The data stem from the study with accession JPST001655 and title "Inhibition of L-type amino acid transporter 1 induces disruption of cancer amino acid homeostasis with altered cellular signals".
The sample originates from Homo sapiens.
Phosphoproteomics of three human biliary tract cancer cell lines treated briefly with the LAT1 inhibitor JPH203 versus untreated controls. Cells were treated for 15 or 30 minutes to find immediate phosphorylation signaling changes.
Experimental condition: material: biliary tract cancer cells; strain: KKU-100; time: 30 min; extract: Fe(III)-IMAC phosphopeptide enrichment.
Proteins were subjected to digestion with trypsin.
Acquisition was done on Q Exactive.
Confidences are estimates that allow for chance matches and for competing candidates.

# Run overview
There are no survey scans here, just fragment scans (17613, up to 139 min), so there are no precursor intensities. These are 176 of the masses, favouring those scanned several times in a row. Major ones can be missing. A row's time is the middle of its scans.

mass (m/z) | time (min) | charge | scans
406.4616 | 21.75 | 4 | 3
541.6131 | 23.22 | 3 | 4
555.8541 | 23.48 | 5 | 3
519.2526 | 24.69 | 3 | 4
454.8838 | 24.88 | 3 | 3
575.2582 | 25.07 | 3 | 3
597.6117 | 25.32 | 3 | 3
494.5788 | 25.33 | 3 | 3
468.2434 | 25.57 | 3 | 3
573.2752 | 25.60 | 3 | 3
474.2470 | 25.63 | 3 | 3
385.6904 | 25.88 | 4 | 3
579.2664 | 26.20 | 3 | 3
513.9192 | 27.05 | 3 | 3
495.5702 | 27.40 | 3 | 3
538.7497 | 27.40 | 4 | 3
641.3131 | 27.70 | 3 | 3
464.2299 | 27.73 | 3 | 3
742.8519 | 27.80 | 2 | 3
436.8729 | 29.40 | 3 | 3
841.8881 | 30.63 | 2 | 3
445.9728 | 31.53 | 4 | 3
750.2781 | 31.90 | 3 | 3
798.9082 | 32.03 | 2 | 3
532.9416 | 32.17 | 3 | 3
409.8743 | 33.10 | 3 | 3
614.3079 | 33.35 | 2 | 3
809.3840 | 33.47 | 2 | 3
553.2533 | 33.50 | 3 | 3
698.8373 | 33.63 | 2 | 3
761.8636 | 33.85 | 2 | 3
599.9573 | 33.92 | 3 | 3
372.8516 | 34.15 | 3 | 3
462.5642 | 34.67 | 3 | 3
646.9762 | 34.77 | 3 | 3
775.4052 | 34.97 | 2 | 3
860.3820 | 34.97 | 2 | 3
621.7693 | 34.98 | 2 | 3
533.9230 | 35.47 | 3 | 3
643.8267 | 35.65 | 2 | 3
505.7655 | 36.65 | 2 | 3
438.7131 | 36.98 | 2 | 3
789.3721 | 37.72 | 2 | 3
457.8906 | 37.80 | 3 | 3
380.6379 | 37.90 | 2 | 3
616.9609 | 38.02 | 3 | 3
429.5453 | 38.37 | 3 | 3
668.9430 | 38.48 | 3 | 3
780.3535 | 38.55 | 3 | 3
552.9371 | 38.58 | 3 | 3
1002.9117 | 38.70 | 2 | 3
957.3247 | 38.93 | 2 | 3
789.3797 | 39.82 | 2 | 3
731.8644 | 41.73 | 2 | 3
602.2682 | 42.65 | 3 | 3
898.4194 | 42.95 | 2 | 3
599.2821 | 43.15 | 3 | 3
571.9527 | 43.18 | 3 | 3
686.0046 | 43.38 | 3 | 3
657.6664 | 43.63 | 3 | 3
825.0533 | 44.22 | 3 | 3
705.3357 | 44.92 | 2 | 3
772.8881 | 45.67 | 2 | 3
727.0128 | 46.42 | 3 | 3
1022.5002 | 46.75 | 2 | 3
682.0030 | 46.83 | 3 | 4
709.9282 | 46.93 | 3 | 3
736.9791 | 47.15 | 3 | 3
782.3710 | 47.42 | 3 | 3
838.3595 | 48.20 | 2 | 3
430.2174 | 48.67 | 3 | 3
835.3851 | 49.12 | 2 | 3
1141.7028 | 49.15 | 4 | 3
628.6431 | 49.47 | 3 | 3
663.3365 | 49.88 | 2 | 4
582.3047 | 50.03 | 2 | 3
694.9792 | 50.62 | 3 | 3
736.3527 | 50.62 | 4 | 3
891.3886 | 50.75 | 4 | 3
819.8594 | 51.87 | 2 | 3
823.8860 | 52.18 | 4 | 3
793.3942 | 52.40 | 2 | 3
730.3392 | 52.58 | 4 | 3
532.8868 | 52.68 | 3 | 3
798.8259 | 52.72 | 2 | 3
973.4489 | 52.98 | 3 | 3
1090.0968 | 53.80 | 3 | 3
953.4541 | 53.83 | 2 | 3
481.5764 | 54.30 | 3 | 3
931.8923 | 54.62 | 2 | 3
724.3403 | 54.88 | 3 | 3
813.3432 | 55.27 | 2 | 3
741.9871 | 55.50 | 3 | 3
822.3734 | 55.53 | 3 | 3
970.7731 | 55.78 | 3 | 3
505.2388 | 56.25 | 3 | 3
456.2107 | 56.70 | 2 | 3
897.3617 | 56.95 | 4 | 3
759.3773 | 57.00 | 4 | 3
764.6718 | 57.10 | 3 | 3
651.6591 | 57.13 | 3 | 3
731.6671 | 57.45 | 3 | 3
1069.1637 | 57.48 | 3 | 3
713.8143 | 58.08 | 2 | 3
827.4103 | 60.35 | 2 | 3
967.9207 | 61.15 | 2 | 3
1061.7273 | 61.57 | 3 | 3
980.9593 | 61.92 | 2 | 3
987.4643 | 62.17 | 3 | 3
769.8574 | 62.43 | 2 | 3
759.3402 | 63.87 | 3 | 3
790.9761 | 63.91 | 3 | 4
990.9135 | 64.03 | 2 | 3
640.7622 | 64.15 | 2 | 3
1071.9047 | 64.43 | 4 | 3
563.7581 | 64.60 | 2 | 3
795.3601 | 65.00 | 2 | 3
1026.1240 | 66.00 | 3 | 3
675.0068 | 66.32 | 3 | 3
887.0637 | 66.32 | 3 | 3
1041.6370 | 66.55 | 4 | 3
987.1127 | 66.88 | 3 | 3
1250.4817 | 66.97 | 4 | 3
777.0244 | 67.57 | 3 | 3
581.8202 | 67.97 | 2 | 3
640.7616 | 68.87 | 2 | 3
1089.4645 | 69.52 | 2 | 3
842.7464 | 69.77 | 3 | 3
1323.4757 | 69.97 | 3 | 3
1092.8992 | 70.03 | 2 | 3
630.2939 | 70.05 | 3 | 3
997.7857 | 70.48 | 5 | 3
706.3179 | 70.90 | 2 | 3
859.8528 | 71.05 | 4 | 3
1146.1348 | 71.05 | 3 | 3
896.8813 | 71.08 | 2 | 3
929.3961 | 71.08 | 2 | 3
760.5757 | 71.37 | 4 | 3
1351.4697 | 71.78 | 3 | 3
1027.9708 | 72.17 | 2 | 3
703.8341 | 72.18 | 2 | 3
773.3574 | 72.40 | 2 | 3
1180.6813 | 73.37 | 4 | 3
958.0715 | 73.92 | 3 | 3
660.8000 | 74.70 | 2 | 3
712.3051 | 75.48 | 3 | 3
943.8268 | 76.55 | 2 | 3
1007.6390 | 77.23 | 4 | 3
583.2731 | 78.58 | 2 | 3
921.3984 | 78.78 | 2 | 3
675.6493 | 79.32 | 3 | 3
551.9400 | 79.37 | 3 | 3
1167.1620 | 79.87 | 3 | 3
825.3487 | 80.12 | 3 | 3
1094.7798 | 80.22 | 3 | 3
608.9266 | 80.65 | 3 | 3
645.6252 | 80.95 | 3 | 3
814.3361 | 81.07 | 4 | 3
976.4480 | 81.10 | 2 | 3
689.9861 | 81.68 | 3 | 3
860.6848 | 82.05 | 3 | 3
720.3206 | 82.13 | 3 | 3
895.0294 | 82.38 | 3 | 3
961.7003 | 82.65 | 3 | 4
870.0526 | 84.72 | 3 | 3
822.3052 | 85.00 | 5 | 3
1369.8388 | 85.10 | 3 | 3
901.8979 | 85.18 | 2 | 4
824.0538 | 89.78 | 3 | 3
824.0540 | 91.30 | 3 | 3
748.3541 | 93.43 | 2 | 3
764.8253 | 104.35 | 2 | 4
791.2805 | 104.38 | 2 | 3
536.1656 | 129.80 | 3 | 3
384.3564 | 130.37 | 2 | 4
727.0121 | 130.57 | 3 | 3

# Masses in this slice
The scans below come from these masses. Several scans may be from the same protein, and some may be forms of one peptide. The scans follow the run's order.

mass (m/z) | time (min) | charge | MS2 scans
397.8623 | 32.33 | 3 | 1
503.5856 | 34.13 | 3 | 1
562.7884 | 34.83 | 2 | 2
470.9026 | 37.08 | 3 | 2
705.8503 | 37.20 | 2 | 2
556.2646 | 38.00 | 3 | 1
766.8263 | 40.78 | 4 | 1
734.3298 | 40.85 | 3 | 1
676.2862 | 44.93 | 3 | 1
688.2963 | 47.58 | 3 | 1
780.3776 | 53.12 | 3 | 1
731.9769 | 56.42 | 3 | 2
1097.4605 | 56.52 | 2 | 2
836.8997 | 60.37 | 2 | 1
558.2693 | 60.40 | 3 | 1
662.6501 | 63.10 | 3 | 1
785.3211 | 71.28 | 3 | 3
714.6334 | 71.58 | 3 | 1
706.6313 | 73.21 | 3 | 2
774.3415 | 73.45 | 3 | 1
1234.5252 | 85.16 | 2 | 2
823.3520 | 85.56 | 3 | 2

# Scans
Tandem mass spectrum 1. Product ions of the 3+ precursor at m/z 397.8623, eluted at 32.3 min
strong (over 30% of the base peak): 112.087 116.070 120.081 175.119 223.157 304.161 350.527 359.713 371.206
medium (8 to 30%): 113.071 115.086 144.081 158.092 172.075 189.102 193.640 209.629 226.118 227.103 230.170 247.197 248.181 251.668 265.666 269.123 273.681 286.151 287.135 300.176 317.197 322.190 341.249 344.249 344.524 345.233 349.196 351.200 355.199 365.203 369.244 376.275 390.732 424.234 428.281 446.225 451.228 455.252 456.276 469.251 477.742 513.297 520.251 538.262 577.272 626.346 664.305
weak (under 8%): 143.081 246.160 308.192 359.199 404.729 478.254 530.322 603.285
Candidate: [TMT6plex]-RST[Phospho]SFER (confidence 0.60); alternatively [TMT6plex]-RSTS[Phospho]FER (confidence 0.30); alternatively [TMT6plex]-RS[Phospho]TSFER (confidence 0.10)
These differ only in where the modification sits.
Fragment ions under the best match: [(175.119, "y1"), (120.081, "Imm-F"), (304.161, "y2"), (112.087, "Imm-R-NH3"), (451.228, "y3"), (230.170, "cleaved tag"), (158.092, "y1-NH3"), (322.190, "b4-H3PO4(2+)"), (193.640, "b1(2+)"), (456.276, "b2-NH3"), (520.251, "y4-H2O"), (365.203, "prec-H3PO4(3+)"), (538.262, "y4"), (286.151, "y2-H2O"), (287.135, "y2-NH3"), (226.118, "y3(2+)")]

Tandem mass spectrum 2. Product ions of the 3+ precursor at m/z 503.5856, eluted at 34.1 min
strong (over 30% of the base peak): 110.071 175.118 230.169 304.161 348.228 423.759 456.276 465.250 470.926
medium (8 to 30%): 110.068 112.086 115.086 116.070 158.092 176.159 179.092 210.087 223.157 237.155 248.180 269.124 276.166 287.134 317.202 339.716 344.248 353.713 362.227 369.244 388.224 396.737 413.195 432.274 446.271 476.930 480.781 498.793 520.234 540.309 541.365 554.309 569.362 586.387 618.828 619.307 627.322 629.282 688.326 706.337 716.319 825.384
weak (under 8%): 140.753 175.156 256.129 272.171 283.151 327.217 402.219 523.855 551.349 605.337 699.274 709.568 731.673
Candidate: [TMT6plex]-RSLHS[Phospho]VSEER (confidence 0.99)
Fragment ions: [(110.071, "Imm-H"), (175.118, "y1"), (304.161, "y2"), (470.926, "prec-H3PO4(3+)"), (230.169, "cleaved tag"), (456.276, "b2-NH3"), (688.326, "y6-H3PO4"), (569.362, "b3-NH3"), (396.737, "b5-H3PO4(2+)"), (158.092, "y1-NH3"), (554.309, "b8-H3PO4(2+)"), (112.086, "Imm-R-NH3"), (413.195, "y7-H3PO4(2+)"), (237.155, "b2(2+)"), (520.234, "y4"), (446.271, "b6-H3PO4(2+)"), (362.227, "b4(2+)"), (586.387, "b3"), (618.828, "b9-H3PO4(2+)"), (619.307, "y5"), (825.384, "y7-H3PO4"), (287.134, "y2-NH3"), (353.713, "b4-NH3(2+)")]

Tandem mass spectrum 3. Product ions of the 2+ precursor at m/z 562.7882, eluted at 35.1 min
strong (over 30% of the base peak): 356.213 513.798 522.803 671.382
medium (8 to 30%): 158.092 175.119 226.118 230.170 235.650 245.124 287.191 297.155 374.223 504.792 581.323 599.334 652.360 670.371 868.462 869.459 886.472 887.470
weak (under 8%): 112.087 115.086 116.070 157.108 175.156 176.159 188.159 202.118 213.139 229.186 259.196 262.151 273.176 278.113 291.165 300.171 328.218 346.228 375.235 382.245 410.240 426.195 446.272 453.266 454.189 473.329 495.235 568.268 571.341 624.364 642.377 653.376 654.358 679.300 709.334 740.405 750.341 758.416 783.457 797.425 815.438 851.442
Candidate: [TMT6plex]-GS[Phospho]PQAISR (confidence 0.99)
Fragment ions: [(356.213, "b2-H3PO4"), (513.798, "prec-H3PO4(2+)"), (671.382, "y6"), (175.119, "y1"), (230.170, "cleaved tag"), (287.191, "b1"), (297.155, "PQA internal"), (652.360, "b5-H3PO4"), (158.092, "y1-NH3"), (581.323, "b4-H3PO4"), (245.124, "y2-NH3"), (262.151, "y2"), (112.087, "Imm-R-NH3"), (259.196, "a1"), (454.189, "b2"), (446.272, "y4"), (375.235, "y3"), (653.376, "y6-H2O"), (679.300, "b4"), (426.195, "a2"), (740.405, "y7-H3PO4"), (750.341, "b5"), (654.358, "y6-NH3"), (453.266, "b3-H3PO4"), (410.240, "PQAI internal"), (157.108, "y1-H2O")]

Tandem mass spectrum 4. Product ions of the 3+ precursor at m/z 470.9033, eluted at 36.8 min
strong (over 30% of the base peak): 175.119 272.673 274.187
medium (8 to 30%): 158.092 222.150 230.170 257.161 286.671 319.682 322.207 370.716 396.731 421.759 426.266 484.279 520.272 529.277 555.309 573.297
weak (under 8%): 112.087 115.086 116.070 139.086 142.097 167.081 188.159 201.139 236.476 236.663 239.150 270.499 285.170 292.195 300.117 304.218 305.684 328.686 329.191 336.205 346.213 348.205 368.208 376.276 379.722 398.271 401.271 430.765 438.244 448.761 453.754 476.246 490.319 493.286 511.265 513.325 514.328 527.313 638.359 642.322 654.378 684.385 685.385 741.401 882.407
Candidate: [TMT6plex]-GREVS[Phospho]PSDVR (confidence 0.99)
Fragment ions: [(274.187, "y2"), (175.119, "y1"), (370.716, "b5-H3PO4(2+)"), (520.272, "b8-H3PO4(2+)"), (286.671, "b3(2+)"), (230.170, "cleaved tag"), (222.150, "b2(2+)"), (555.309, "b3-NH3"), (158.092, "y1-NH3"), (573.297, "y5"), (257.161, "y2-NH3"), (426.266, "b2-NH3"), (112.087, "Imm-R-NH3"), (336.205, "b4(2+)"), (300.117, "PSD internal"), (476.246, "y4"), (642.322, "y6-H3PO4"), (654.378, "b4-NH3"), (438.244, "prec-H3PO4(3+)")]

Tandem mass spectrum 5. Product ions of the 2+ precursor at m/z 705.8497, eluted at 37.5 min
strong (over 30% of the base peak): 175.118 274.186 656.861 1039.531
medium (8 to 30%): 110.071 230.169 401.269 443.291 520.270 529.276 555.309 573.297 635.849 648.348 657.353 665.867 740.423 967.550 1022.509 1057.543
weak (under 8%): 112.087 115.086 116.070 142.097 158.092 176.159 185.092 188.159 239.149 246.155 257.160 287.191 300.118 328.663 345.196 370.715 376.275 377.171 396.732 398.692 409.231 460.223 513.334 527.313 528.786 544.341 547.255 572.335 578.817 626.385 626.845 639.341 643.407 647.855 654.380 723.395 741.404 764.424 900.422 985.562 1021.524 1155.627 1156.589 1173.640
Same neutral mass as scan 4, in a different charge state. Shared peaks include scan 4's y1, y2 and y5.
Candidate: [TMT6plex]-GREVS[Phospho]PSDVR (confidence 0.99)
Fragment ions: [(274.186, "y2"), (175.118, "y1"), (1039.531, "b8-H3PO4"), (656.861, "prec-H3PO4(2+)"), (230.169, "cleaved tag"), (740.423, "b5-H3PO4"), (573.297, "y5"), (520.270, "b8-H3PO4(2+)"), (555.309, "b3-NH3"), (443.291, "b2"), (112.087, "Imm-R-NH3"), (158.092, "y1-NH3"), (257.160, "y2-NH3"), (544.341, "a3"), (572.335, "b3"), (287.191, "b1"), (654.380, "b4-NH3"), (300.118, "PSD internal"), (370.715, "b5-H3PO4(2+)"), (185.092, "PS internal")]

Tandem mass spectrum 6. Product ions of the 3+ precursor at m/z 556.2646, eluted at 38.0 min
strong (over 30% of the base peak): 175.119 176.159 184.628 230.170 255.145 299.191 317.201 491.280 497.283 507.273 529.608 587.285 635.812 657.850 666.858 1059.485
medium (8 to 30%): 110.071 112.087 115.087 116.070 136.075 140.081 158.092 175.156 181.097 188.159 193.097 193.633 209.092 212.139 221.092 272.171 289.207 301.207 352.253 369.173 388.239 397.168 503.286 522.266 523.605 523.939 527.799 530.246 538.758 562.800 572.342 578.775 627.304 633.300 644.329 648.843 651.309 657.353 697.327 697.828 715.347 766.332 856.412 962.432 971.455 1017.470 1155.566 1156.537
Candidate: [TMT6plex]-S[Phospho]PPPGRDESYPR (confidence 0.99)
Fragment ions: [(230.170, "cleaved tag"), (175.119, "y1"), (255.145, "y2-NH3"), (635.812, "y11(2+)"), (1059.485, "y9-NH3"), (587.285, "y10(2+)"), (522.266, "y4"), (651.309, "y5"), (136.075, "Imm-Y"), (1156.537, "y10-NH3"), (397.168, "b1"), (112.087, "Imm-R-NH3"), (158.092, "y1-NH3"), (272.171, "y2"), (578.775, "y10-NH3(2+)"), (766.332, "y6"), (523.939, "prec-H3PO4(3+) 13C"), (523.605, "prec-H3PO4(3+)"), (530.246, "y9-NH3(2+)"), (962.432, "y8-NH3"), (538.758, "y9(2+)"), (627.304, "y11-NH3(2+)"), (369.173, "a1"), (633.300, "y5-H2O")]

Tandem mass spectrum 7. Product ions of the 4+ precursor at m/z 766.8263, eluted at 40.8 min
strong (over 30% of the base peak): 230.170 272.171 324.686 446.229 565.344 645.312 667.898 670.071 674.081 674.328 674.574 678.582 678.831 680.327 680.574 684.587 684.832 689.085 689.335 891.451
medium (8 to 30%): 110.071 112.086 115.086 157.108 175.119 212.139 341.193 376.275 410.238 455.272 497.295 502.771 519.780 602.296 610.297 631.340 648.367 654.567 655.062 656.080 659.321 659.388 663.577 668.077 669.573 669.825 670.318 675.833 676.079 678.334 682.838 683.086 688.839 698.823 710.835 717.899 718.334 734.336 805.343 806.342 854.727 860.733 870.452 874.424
Candidate: unassigned

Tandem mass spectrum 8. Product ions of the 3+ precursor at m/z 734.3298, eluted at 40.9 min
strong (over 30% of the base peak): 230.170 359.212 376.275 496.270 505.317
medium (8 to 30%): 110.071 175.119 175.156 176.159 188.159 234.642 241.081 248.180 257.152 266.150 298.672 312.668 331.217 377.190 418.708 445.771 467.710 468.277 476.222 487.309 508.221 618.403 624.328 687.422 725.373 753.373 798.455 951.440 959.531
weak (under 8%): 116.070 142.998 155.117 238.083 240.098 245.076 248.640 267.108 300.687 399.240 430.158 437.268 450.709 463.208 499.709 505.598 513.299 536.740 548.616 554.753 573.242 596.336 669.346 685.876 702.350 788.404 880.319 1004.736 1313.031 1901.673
Candidate: [TMT6plex]-EHQEM[Oxidation]DEGSQS[Phospho]LEK[TMT6plex] (confidence 0.90); alternatively [TMT6plex]-EHQEM[Oxidation]DEGS[Phospho]QSLEK[TMT6plex] (confidence 0.05)
These differ only in where the modification sits.
Fragment ions under the best match: [(230.170, "cleaved tag"), (496.270, "b2"), (505.317, "y2"), (376.275, "y1"), (359.212, "b1"), (687.422, "y4-H3PO4"), (377.190, "b4(2+)"), (624.328, "b3"), (312.668, "b3(2+)"), (110.071, "Imm-H"), (468.277, "a2"), (618.403, "y3"), (753.373, "b4"), (487.309, "y2-H2O"), (951.440, "b6-CH4SO"), (331.217, "a1"), (508.221, "b6(2+)"), (959.531, "y7-H3PO4"), (725.373, "a4"), (450.709, "b5(2+)"), (245.076, "DE internal"), (596.336, "a3"), (248.640, "b2(2+)"), (499.709, "b6-NH3(2+)")]

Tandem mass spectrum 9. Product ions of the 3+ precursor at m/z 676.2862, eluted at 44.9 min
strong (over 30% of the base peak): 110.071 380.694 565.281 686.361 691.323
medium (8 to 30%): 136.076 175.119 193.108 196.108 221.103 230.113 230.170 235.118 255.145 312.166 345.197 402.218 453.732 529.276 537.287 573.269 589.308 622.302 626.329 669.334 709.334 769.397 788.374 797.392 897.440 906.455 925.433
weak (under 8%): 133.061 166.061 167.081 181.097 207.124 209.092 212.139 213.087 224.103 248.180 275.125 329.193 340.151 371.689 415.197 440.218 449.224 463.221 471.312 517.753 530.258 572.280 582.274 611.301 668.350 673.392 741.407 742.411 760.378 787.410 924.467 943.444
Candidate: [TMT6plex]-DGYGS[Phospho]PHHT[Phospho]PPYGPR (confidence 0.99)
Fragment ions: [(686.361, "y6"), (110.071, "Imm-H"), (691.323, "b5-H3PO4"), (565.281, "b3"), (788.374, "b6-H3PO4"), (906.455, "y8-H3PO4"), (230.170, "cleaved tag"), (537.287, "a3"), (622.302, "b4"), (769.397, "y7-H3PO4"), (453.732, "y8-H3PO4(2+)"), (589.308, "y5"), (925.433, "b7-H3PO4"), (402.218, "b2"), (669.334, "y6-NH3"), (345.197, "b1"), (235.118, "PH internal"), (136.076, "Imm-Y"), (175.119, "y1"), (255.145, "y2-NH3"), (312.166, "y3-NH3"), (207.124, "PH-CO internal"), (329.193, "y3"), (463.221, "b7-H3PO4(2+)"), (572.280, "y5-NH3"), (415.197, "PPYG internal"), (275.125, "HH internal")]

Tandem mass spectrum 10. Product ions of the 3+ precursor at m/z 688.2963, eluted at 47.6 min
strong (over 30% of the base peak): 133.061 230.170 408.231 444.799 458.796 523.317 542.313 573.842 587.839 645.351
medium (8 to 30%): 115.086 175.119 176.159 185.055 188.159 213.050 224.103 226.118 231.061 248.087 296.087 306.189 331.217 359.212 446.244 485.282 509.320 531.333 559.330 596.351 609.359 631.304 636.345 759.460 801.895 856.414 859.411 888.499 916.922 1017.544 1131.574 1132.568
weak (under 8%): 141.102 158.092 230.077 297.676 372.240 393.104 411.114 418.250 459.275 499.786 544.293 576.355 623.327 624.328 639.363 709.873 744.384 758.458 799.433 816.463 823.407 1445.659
Candidate: [TMT6plex]-ESLK[TMT6plex]EEDES[Phospho]DDDN (confidence 0.99)
Fragment ions: [(645.351, "b7(2+)"), (230.170, "cleaved tag"), (133.061, "y1"), (523.317, "b5(2+)"), (458.796, "b4(2+)"), (587.839, "b6(2+)"), (446.244, "b2"), (359.212, "b1"), (331.217, "a1"), (231.061, "y2-NH3"), (636.345, "b7-H2O(2+)"), (801.895, "b10-H3PO4(2+)"), (559.330, "b3"), (916.922, "b12-H3PO4(2+)"), (859.411, "b11-H3PO4(2+)"), (248.087, "y2"), (531.333, "a3"), (418.250, "a2"), (744.384, "b9-H3PO4(2+)"), (230.077, "y2-H2O"), (709.873, "b8(2+)")]

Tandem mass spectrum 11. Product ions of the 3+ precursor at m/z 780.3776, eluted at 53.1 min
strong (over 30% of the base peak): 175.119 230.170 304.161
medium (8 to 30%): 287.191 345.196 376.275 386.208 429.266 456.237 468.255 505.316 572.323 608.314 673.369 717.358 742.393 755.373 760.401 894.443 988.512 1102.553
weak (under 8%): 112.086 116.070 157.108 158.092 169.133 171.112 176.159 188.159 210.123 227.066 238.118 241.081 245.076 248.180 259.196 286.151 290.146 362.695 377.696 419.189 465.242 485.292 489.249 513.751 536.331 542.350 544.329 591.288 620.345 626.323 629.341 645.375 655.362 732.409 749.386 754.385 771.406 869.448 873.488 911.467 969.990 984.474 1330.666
Candidate: [TMT6plex]-GPTSTSIDNIDGT[Phospho]PVRDER (confidence 0.99)
Fragment ions: [(304.161, "y2"), (230.170, "cleaved tag"), (175.119, "y1"), (456.237, "y8-H3PO4(2+)"), (988.512, "b8"), (386.208, "y6(2+)"), (760.401, "b6"), (742.393, "b6-H2O"), (572.323, "b4"), (287.191, "b1"), (1102.553, "b9"), (468.255, "PVRD internal"), (673.369, "b5"), (754.385, "y6-NH3"), (485.292, "b3"), (112.086, "Imm-R-NH3"), (377.696, "y6-NH3(2+)"), (1330.666, "b11"), (259.196, "a1"), (645.375, "a5"), (873.488, "b7"), (655.362, "b5-H2O"), (513.751, "y9-H3PO4(2+)"), (419.189, "y3"), (286.151, "y2-H2O"), (544.329, "a4"), (227.066, "DE-H2O internal"), (911.467, "y8-H3PO4"), (771.406, "y6"), (245.076, "DE internal"), (158.092, "y1-NH3"), (732.409, "a6"), (157.108, "y1-H2O")]

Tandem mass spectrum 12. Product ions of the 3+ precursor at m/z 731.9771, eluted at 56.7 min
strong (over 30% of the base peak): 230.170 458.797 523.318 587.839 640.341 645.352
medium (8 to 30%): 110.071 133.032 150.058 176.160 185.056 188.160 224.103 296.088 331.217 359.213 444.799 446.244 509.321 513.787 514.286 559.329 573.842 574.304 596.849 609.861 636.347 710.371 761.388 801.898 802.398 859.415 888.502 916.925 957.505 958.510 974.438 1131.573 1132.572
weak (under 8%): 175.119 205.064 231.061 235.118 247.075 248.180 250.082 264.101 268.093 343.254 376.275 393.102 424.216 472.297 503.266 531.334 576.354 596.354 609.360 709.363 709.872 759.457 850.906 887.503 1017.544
Relative to scan 10, this peptide measures about 131.04 Da heavier. The peaks in common include scan 10's b1, b2, b3, b4(2+), b5(2+), b6(2+), b7(2+) and b8(2+). Shifted by that mass: scan 10's y1 to 264.101 (y2 here).
Candidate: [TMT6plex]-ESLK[TMT6plex]EEDES[Phospho]DDDNM (confidence 0.99)
Fragment ions: [(645.352, "b7(2+)"), (230.170, "cleaved tag"), (458.797, "b4(2+)"), (587.839, "b6(2+)"), (523.318, "b5(2+)"), (359.213, "b1"), (446.244, "b2"), (150.058, "y1"), (802.398, "b10-H3PO4(2+) 13C"), (559.329, "b3"), (801.898, "b10-H3PO4(2+)"), (859.415, "b11-H3PO4(2+)"), (916.925, "b12-H3PO4(2+)"), (636.347, "b7-H2O(2+)"), (331.217, "a1"), (710.371, "b8(2+) 13C"), (531.334, "a3"), (709.872, "b8(2+)"), (231.061, "DD internal"), (264.101, "y2"), (247.075, "y2-NH3")]

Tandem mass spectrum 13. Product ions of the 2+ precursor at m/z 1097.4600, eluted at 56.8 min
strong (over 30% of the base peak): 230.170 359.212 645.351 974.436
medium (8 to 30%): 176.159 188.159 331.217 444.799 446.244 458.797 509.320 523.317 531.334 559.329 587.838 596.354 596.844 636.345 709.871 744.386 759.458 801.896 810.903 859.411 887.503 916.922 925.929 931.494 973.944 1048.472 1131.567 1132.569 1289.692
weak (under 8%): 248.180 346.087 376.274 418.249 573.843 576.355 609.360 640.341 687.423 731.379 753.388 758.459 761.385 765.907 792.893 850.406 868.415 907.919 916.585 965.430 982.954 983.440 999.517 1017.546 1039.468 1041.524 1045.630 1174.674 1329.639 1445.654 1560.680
Same neutral mass as scan 12, in a different charge state and at about the same time. The peaks in common include scan 12's b1, b2, b3, b7(2+) and b8(2+).
Candidate: [TMT6plex]-ESLK[TMT6plex]EEDES[Phospho]DDDNM (confidence 0.99)
Fragment ions: [(645.351, "b7(2+)"), (230.170, "cleaved tag"), (359.212, "b1"), (801.896, "b10-H3PO4(2+)"), (916.922, "b12-H3PO4(2+)"), (859.411, "b11-H3PO4(2+)"), (446.244, "b2"), (331.217, "a1"), (559.329, "b3"), (709.871, "b8(2+)"), (973.944, "b13-H3PO4(2+)"), (1289.692, "b7"), (531.334, "a3"), (744.386, "b9-H3PO4(2+)"), (636.345, "b7-H2O(2+)"), (1048.472, "prec-H3PO4(2+)"), (687.423, "SLK[TMT6plex]E internal"), (418.249, "a2"), (916.585, "b4"), (731.379, "K[TMT6plex]EED internal"), (1045.630, "b5"), (1174.674, "b6"), (346.087, "DDD internal")]

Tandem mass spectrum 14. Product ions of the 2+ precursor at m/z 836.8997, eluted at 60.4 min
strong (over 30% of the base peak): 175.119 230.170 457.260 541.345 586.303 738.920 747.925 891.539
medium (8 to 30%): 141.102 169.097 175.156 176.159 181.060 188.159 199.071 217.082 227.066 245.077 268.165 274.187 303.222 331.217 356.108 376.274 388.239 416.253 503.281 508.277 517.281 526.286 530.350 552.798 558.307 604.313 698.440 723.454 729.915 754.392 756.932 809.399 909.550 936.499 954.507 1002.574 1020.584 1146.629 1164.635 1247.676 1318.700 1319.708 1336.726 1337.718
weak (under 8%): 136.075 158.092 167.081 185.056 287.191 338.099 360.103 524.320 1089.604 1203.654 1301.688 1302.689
Candidate: [TMT6plex]-TGS[Phospho]EPALS[Phospho]PAVVR (confidence 0.99)
Fragment ions: [(541.345, "y5"), (891.539, "y9-H3PO4"), (230.170, "cleaved tag"), (175.119, "y1"), (457.260, "b3-H3PO4"), (586.303, "b4-H3PO4"), (754.392, "b6-H3PO4"), (331.217, "b1"), (1020.584, "y10-H3PO4"), (274.187, "y2"), (388.239, "b2"), (268.165, "PAV internal"), (303.222, "a1"), (723.454, "y7-H3PO4"), (158.092, "y1-NH3"), (524.320, "y5-NH3")]

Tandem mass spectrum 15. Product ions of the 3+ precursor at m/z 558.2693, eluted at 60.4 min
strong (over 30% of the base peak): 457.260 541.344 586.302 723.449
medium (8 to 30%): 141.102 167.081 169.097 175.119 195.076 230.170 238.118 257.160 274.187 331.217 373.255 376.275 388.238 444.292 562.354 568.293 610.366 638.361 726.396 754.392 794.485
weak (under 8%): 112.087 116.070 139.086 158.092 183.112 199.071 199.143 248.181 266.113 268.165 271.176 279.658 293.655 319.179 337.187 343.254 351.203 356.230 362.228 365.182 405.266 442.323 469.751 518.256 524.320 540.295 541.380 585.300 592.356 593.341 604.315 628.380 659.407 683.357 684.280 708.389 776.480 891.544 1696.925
Same neutral mass as scan 14, in a different charge state and at about the same time. The peaks in common include scan 14's b1, b2, y1, y2 and y5.
Candidate: [TMT6plex]-TGS[Phospho]EPALS[Phospho]PAVVR (confidence 0.99)
Fragment ions: [(586.302, "b4-H3PO4"), (723.449, "y7-H3PO4"), (541.344, "y5"), (457.260, "b3-H3PO4"), (175.119, "y1"), (444.292, "y4"), (794.485, "y8-H3PO4"), (610.366, "y6-H3PO4"), (754.392, "b6-H3PO4"), (230.170, "cleaved tag"), (169.097, "PA internal"), (373.255, "y3"), (141.102, "PA-CO internal"), (388.238, "b2"), (331.217, "b1"), (274.187, "y2"), (257.160, "y2-NH3"), (268.165, "PAV internal"), (683.357, "b5-H3PO4"), (158.092, "y1-NH3"), (684.280, "b4"), (891.544, "y9-H3PO4"), (271.176, "y5(2+)"), (199.143, "VV internal"), (356.230, "y3-NH3"), (524.320, "y5-NH3"), (112.087, "Imm-R-NH3"), (362.228, "y7-H3PO4(2+)")]

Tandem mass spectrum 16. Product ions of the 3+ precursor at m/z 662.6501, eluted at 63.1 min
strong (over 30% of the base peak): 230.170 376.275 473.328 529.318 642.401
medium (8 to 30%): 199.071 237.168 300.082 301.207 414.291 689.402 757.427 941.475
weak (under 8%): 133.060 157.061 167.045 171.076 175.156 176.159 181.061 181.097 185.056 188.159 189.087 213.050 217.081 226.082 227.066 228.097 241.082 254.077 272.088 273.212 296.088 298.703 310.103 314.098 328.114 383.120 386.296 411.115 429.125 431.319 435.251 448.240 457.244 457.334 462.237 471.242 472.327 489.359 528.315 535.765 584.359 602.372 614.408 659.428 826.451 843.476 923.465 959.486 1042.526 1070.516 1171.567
Candidate: [TMT6plex]-ALDIDS[Phospho]DEESEPK[TMT6plex] (confidence 0.99)
Fragment ions: [(473.328, "y2"), (529.318, "b3"), (376.275, "y1"), (230.170, "cleaved tag"), (642.401, "b4"), (941.475, "b7-H3PO4"), (301.207, "b1"), (237.168, "y2(2+)"), (757.427, "b5"), (414.291, "b2"), (689.402, "y4"), (199.071, "ES-H2O internal"), (1070.516, "b8-H3PO4"), (273.212, "a1"), (217.081, "ES internal"), (584.359, "y3-H2O"), (826.451, "b6-H3PO4"), (614.408, "a4"), (189.087, "ES-CO internal"), (602.372, "y3"), (386.296, "a2")]

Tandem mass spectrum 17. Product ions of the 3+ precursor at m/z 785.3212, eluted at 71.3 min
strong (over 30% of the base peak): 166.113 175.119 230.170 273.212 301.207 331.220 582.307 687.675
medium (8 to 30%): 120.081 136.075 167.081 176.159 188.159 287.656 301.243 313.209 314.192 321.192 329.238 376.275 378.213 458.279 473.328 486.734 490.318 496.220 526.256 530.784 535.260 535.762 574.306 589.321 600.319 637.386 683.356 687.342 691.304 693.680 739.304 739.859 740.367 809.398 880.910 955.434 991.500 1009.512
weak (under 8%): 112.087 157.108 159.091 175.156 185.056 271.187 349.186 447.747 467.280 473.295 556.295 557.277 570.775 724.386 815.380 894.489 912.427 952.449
Candidate: [TMT6plex]-APSDT[Phospho]GS[Phospho]LS[Phospho]PPWDQDRR (confidence 0.65); alternatively [TMT6plex]-APS[Phospho]DTGS[Phospho]LS[Phospho]PPWDQDRR (confidence 0.25)
These differ only in where the modification sits.
Fragment ions under the best match: [(230.170, "cleaved tag"), (301.207, "b1"), (175.119, "y1"), (582.307, "b4-H2O"), (331.220, "y2"), (273.212, "a1"), (166.113, "y2(2+)"), (955.434, "y7-NH3"), (287.656, "y4(2+)"), (486.734, "y7(2+)"), (535.260, "y8(2+)"), (526.256, "y8-H2O(2+)"), (313.209, "y2-H2O"), (739.304, "PPWDQD internal"), (683.356, "b5-H3PO4"), (314.192, "y2-NH3"), (600.319, "b4"), (496.220, "PPWD internal"), (574.306, "y4"), (467.280, "b3-H2O"), (157.108, "y1-H2O"), (159.091, "Imm-W"), (556.295, "y4-H2O"), (557.277, "y4-NH3"), (112.087, "Imm-R-NH3")]

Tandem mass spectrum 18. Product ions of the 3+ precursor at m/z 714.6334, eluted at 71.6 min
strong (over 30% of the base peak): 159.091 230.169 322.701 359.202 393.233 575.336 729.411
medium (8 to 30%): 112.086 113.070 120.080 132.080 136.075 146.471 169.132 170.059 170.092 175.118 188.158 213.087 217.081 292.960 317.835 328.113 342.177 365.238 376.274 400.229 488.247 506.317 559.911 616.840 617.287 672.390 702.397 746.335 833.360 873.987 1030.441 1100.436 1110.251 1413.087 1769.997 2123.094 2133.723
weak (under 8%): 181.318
Candidate: [TMT6plex]-YLS[Phospho]PGWGS[Phospho]ASEEEPSR selected as M+1 (confidence 0.95)
Fragment ions: [(159.091, "Imm-W"), (575.336, "b3-H3PO4"), (230.169, "cleaved tag"), (729.411, "b5-H3PO4"), (359.202, "y3"), (393.233, "b1"), (1030.441, "y10-H3PO4"), (488.247, "y4"), (342.177, "y3-NH3"), (833.360, "y7"), (617.287, "y5"), (746.335, "y6"), (365.238, "a1"), (672.390, "b4-H3PO4"), (217.081, "SE internal"), (506.317, "b2"), (136.075, "Imm-Y"), (112.086, "Imm-R-NH3"), (175.118, "y1")]

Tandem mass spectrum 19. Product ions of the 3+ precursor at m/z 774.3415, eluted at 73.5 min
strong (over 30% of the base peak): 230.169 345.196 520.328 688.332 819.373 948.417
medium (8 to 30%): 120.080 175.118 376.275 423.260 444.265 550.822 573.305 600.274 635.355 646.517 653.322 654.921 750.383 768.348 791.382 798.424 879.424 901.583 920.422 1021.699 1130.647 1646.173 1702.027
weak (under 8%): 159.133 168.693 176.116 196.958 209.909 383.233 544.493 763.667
Candidate: [TMT6plex]-DVEDMELS[Phospho]DVEDDGSK[TMT6plex] (confidence 0.99)
Fragment ions: [(688.332, "b4"), (230.169, "cleaved tag"), (948.417, "b6"), (345.196, "b1"), (520.328, "y3"), (819.373, "b5"), (376.275, "y1"), (750.383, "y5"), (573.305, "b3"), (635.355, "y4"), (879.424, "y6"), (920.422, "a6"), (444.265, "b2"), (791.382, "a5")]

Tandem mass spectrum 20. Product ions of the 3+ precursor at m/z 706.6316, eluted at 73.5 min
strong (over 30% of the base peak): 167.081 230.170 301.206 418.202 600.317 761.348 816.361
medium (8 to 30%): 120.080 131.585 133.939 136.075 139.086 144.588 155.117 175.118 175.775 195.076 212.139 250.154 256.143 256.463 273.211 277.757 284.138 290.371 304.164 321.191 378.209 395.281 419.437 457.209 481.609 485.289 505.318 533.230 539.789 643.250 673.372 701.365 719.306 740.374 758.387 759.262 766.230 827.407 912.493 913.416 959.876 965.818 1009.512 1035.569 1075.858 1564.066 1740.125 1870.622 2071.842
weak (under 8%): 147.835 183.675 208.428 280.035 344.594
Candidate: [TMT6plex]-APSDTGS[Phospho]LS[Phospho]PPWDQDR (confidence 0.99)
Fragment ions: [(816.361, "y6"), (600.317, "b4"), (301.206, "b1"), (418.202, "y3"), (230.170, "cleaved tag"), (175.118, "y1"), (533.230, "y4"), (273.211, "a1"), (701.365, "b5"), (827.407, "b7-H3PO4"), (457.209, "y7(2+)"), (758.387, "b6"), (719.306, "y5"), (256.143, "PW-CO internal"), (485.289, "b3"), (284.138, "PW internal"), (740.374, "b6-H2O"), (673.372, "a5"), (913.416, "y7")]

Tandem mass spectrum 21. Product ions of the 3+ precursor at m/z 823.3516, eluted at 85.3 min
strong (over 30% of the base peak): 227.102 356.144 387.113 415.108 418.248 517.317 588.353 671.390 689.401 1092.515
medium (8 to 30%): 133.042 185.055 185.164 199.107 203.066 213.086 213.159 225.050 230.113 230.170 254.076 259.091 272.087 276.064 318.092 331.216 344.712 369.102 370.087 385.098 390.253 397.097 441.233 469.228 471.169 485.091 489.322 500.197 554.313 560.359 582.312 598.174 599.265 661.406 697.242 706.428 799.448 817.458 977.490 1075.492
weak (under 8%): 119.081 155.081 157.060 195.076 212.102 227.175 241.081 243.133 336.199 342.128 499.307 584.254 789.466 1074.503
Candidate: [TMT6plex]-TSVATQC[Carbamidomethyl]DPEEIIVLS[Phospho]DS[Phospho]D (confidence 0.99)
Fragment ions: [(588.353, "b4"), (517.317, "b3"), (356.144, "PEE internal"), (1092.515, "b8"), (227.102, "PE internal"), (418.248, "b2"), (689.401, "b5"), (671.390, "b5-H2O"), (469.228, "PEEI internal"), (489.322, "a3"), (199.107, "PE-CO internal"), (817.458, "b6"), (203.066, "y2-H3PO4"), (331.216, "b1"), (598.174, "y5-H3PO4"), (471.169, "DPEE internal"), (230.170, "cleaved tag"), (582.312, "PEEII internal"), (133.042, "Imm-C(cam)"), (977.490, "b7"), (485.091, "y4-H3PO4"), (799.448, "b6-H2O"), (390.253, "a2"), (697.242, "y6-H3PO4"), (230.113, "TQ internal"), (560.359, "a4"), (318.092, "y3-H3PO4"), (259.091, "EE internal"), (276.064, "C[Carbamidomethyl]D internal"), (185.164, "IV-CO internal"), (661.406, "a5"), (213.086, "DP internal"), (213.159, "IV internal"), (1075.492, "b8-NH3"), (243.133, "EI internal"), (499.307, "b3-H2O"), (227.175, "II internal"), (212.102, "TQ-H2O internal"), (1074.503, "b8-H2O"), (342.128, "DPE internal"), (241.081, "EE-H2O internal"), (789.466, "a6")]

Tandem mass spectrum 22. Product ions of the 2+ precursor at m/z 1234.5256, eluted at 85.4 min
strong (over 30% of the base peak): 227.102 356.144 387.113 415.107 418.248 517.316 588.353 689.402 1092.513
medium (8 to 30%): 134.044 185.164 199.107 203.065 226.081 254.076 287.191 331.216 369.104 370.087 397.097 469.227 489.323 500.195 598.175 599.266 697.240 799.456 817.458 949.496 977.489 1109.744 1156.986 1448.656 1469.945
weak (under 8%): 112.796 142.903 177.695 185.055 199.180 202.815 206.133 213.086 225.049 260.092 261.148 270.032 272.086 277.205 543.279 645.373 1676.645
Same neutral mass as scan 21, at another charge and at about the same time. Shared peaks include that scan's b1, b2, b3, b4, b5, b6, b7 and b8.
Candidate: [TMT6plex]-TSVATQC[Carbamidomethyl]DPEEIIVLS[Phospho]DS[Phospho]D (confidence 0.99)
Fragment ions: [(1092.513, "b8"), (588.353, "b4"), (517.316, "b3"), (356.144, "PEE internal"), (418.248, "b2"), (689.402, "b5"), (227.102, "PE internal"), (598.175, "y5-H3PO4"), (817.458, "b6"), (977.489, "b7"), (489.323, "a3"), (203.065, "y2-H3PO4"), (469.227, "PEEI internal"), (331.216, "b1"), (199.107, "PE-CO internal"), (134.044, "y1"), (799.456, "b6-H2O"), (949.496, "a7"), (697.240, "y6-H3PO4"), (213.086, "DP internal")]

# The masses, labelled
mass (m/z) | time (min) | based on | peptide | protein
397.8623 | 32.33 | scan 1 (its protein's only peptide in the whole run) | [TMT6plex]-RST[Phospho]SFER (site uncertain) | EPB41L5 (rests on one peptide)
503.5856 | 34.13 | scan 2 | [TMT6plex]-RSLHS[Phospho]VSEER | AHCTF1
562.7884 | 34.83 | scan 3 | [TMT6plex]-GS[Phospho]PQAISR | AHCTF1
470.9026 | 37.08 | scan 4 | [TMT6plex]-GREVS[Phospho]PSDVR | AHCTF1
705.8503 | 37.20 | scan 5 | [TMT6plex]-GREVS[Phospho]PSDVR | AHCTF1
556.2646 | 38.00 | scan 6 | [TMT6plex]-S[Phospho]PPPGRDESYPR | RPRD2
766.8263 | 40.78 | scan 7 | unlabelled | -
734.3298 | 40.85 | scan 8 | [TMT6plex]-EHQEM[Oxidation]DEGSQS[Phospho]LEK[TMT6plex] (site uncertain) | AHCTF1
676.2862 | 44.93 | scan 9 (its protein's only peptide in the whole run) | [TMT6plex]-DGYGS[Phospho]PHHT[Phospho]PPYGPR | MPLKIP (rests on one peptide)
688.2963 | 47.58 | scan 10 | [TMT6plex]-ESLK[TMT6plex]EEDES[Phospho]DDDN | PSMA3
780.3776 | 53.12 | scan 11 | [TMT6plex]-GPTSTSIDNIDGT[Phospho]PVRDER | RPRD2
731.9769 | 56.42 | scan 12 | [TMT6plex]-ESLK[TMT6plex]EEDES[Phospho]DDDNM | PSMA3
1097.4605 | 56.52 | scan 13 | [TMT6plex]-ESLK[TMT6plex]EEDES[Phospho]DDDNM | PSMA3
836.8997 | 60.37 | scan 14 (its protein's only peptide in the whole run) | [TMT6plex]-TGS[Phospho]EPALS[Phospho]PAVVR | BCAR3 (rests on one peptide)
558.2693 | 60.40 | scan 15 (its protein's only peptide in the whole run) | [TMT6plex]-TGS[Phospho]EPALS[Phospho]PAVVR | BCAR3 (rests on one peptide)
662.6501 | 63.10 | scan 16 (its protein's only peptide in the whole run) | [TMT6plex]-ALDIDS[Phospho]DEESEPK[TMT6plex] | ARHGEF26 (rests on one peptide)
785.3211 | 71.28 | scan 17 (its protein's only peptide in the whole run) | [TMT6plex]-APSDT[Phospho]GS[Phospho]LS[Phospho]PPWDQDRR (site uncertain) | MIA2 (rests on one peptide)
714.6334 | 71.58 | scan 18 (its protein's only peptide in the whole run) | [TMT6plex]-YLS[Phospho]PGWGS[Phospho]ASEEEPSR selected as M+1 | LARP6 (rests on one peptide)
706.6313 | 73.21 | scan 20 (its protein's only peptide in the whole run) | [TMT6plex]-APSDTGS[Phospho]LS[Phospho]PPWDQDR | MIA2 (rests on one peptide)
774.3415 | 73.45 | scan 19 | [TMT6plex]-DVEDMELS[Phospho]DVEDDGSK[TMT6plex] | RPRD2
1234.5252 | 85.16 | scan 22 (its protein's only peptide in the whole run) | [TMT6plex]-TSVATQC[Carbamidomethyl]DPEEIIVLS[Phospho]DS[Phospho]D | DAXX (rests on one peptide)
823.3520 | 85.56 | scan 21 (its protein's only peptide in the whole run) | [TMT6plex]-TSVATQC[Carbamidomethyl]DPEEIIVLS[Phospho]DS[Phospho]D | DAXX (rests on one peptide)

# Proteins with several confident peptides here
- Scans 2, 3, 4, 5 and 8: 4 peptides of Protein ELYS (AHCTF1, Q8WYP5). These scans cover residues 1159-1166, 1287-1300, 1940-1949 and 2059-2068 of its 2266 residues.
- Scans 6, 11 and 19: 3 peptides of Regulation of nuclear pre-mRNA domain-containing protein 2 (RPRD2, Q5VT52). These scans cover residues 367-382, 711-729 and 769-780 of its 1461 residues.
- Scans 10, 12 and 13: 2 peptides of Proteasome subunit alpha type-3 (PSMA3, P25788). These scans cover residues 242-255 of its 255 residues.
- Scans 17 and 20: 2 peptides of Melanoma inhibitory activity protein 2 (MIA2, Q96PC5). These scans cover residues 1196-1212 of its 1412 residues.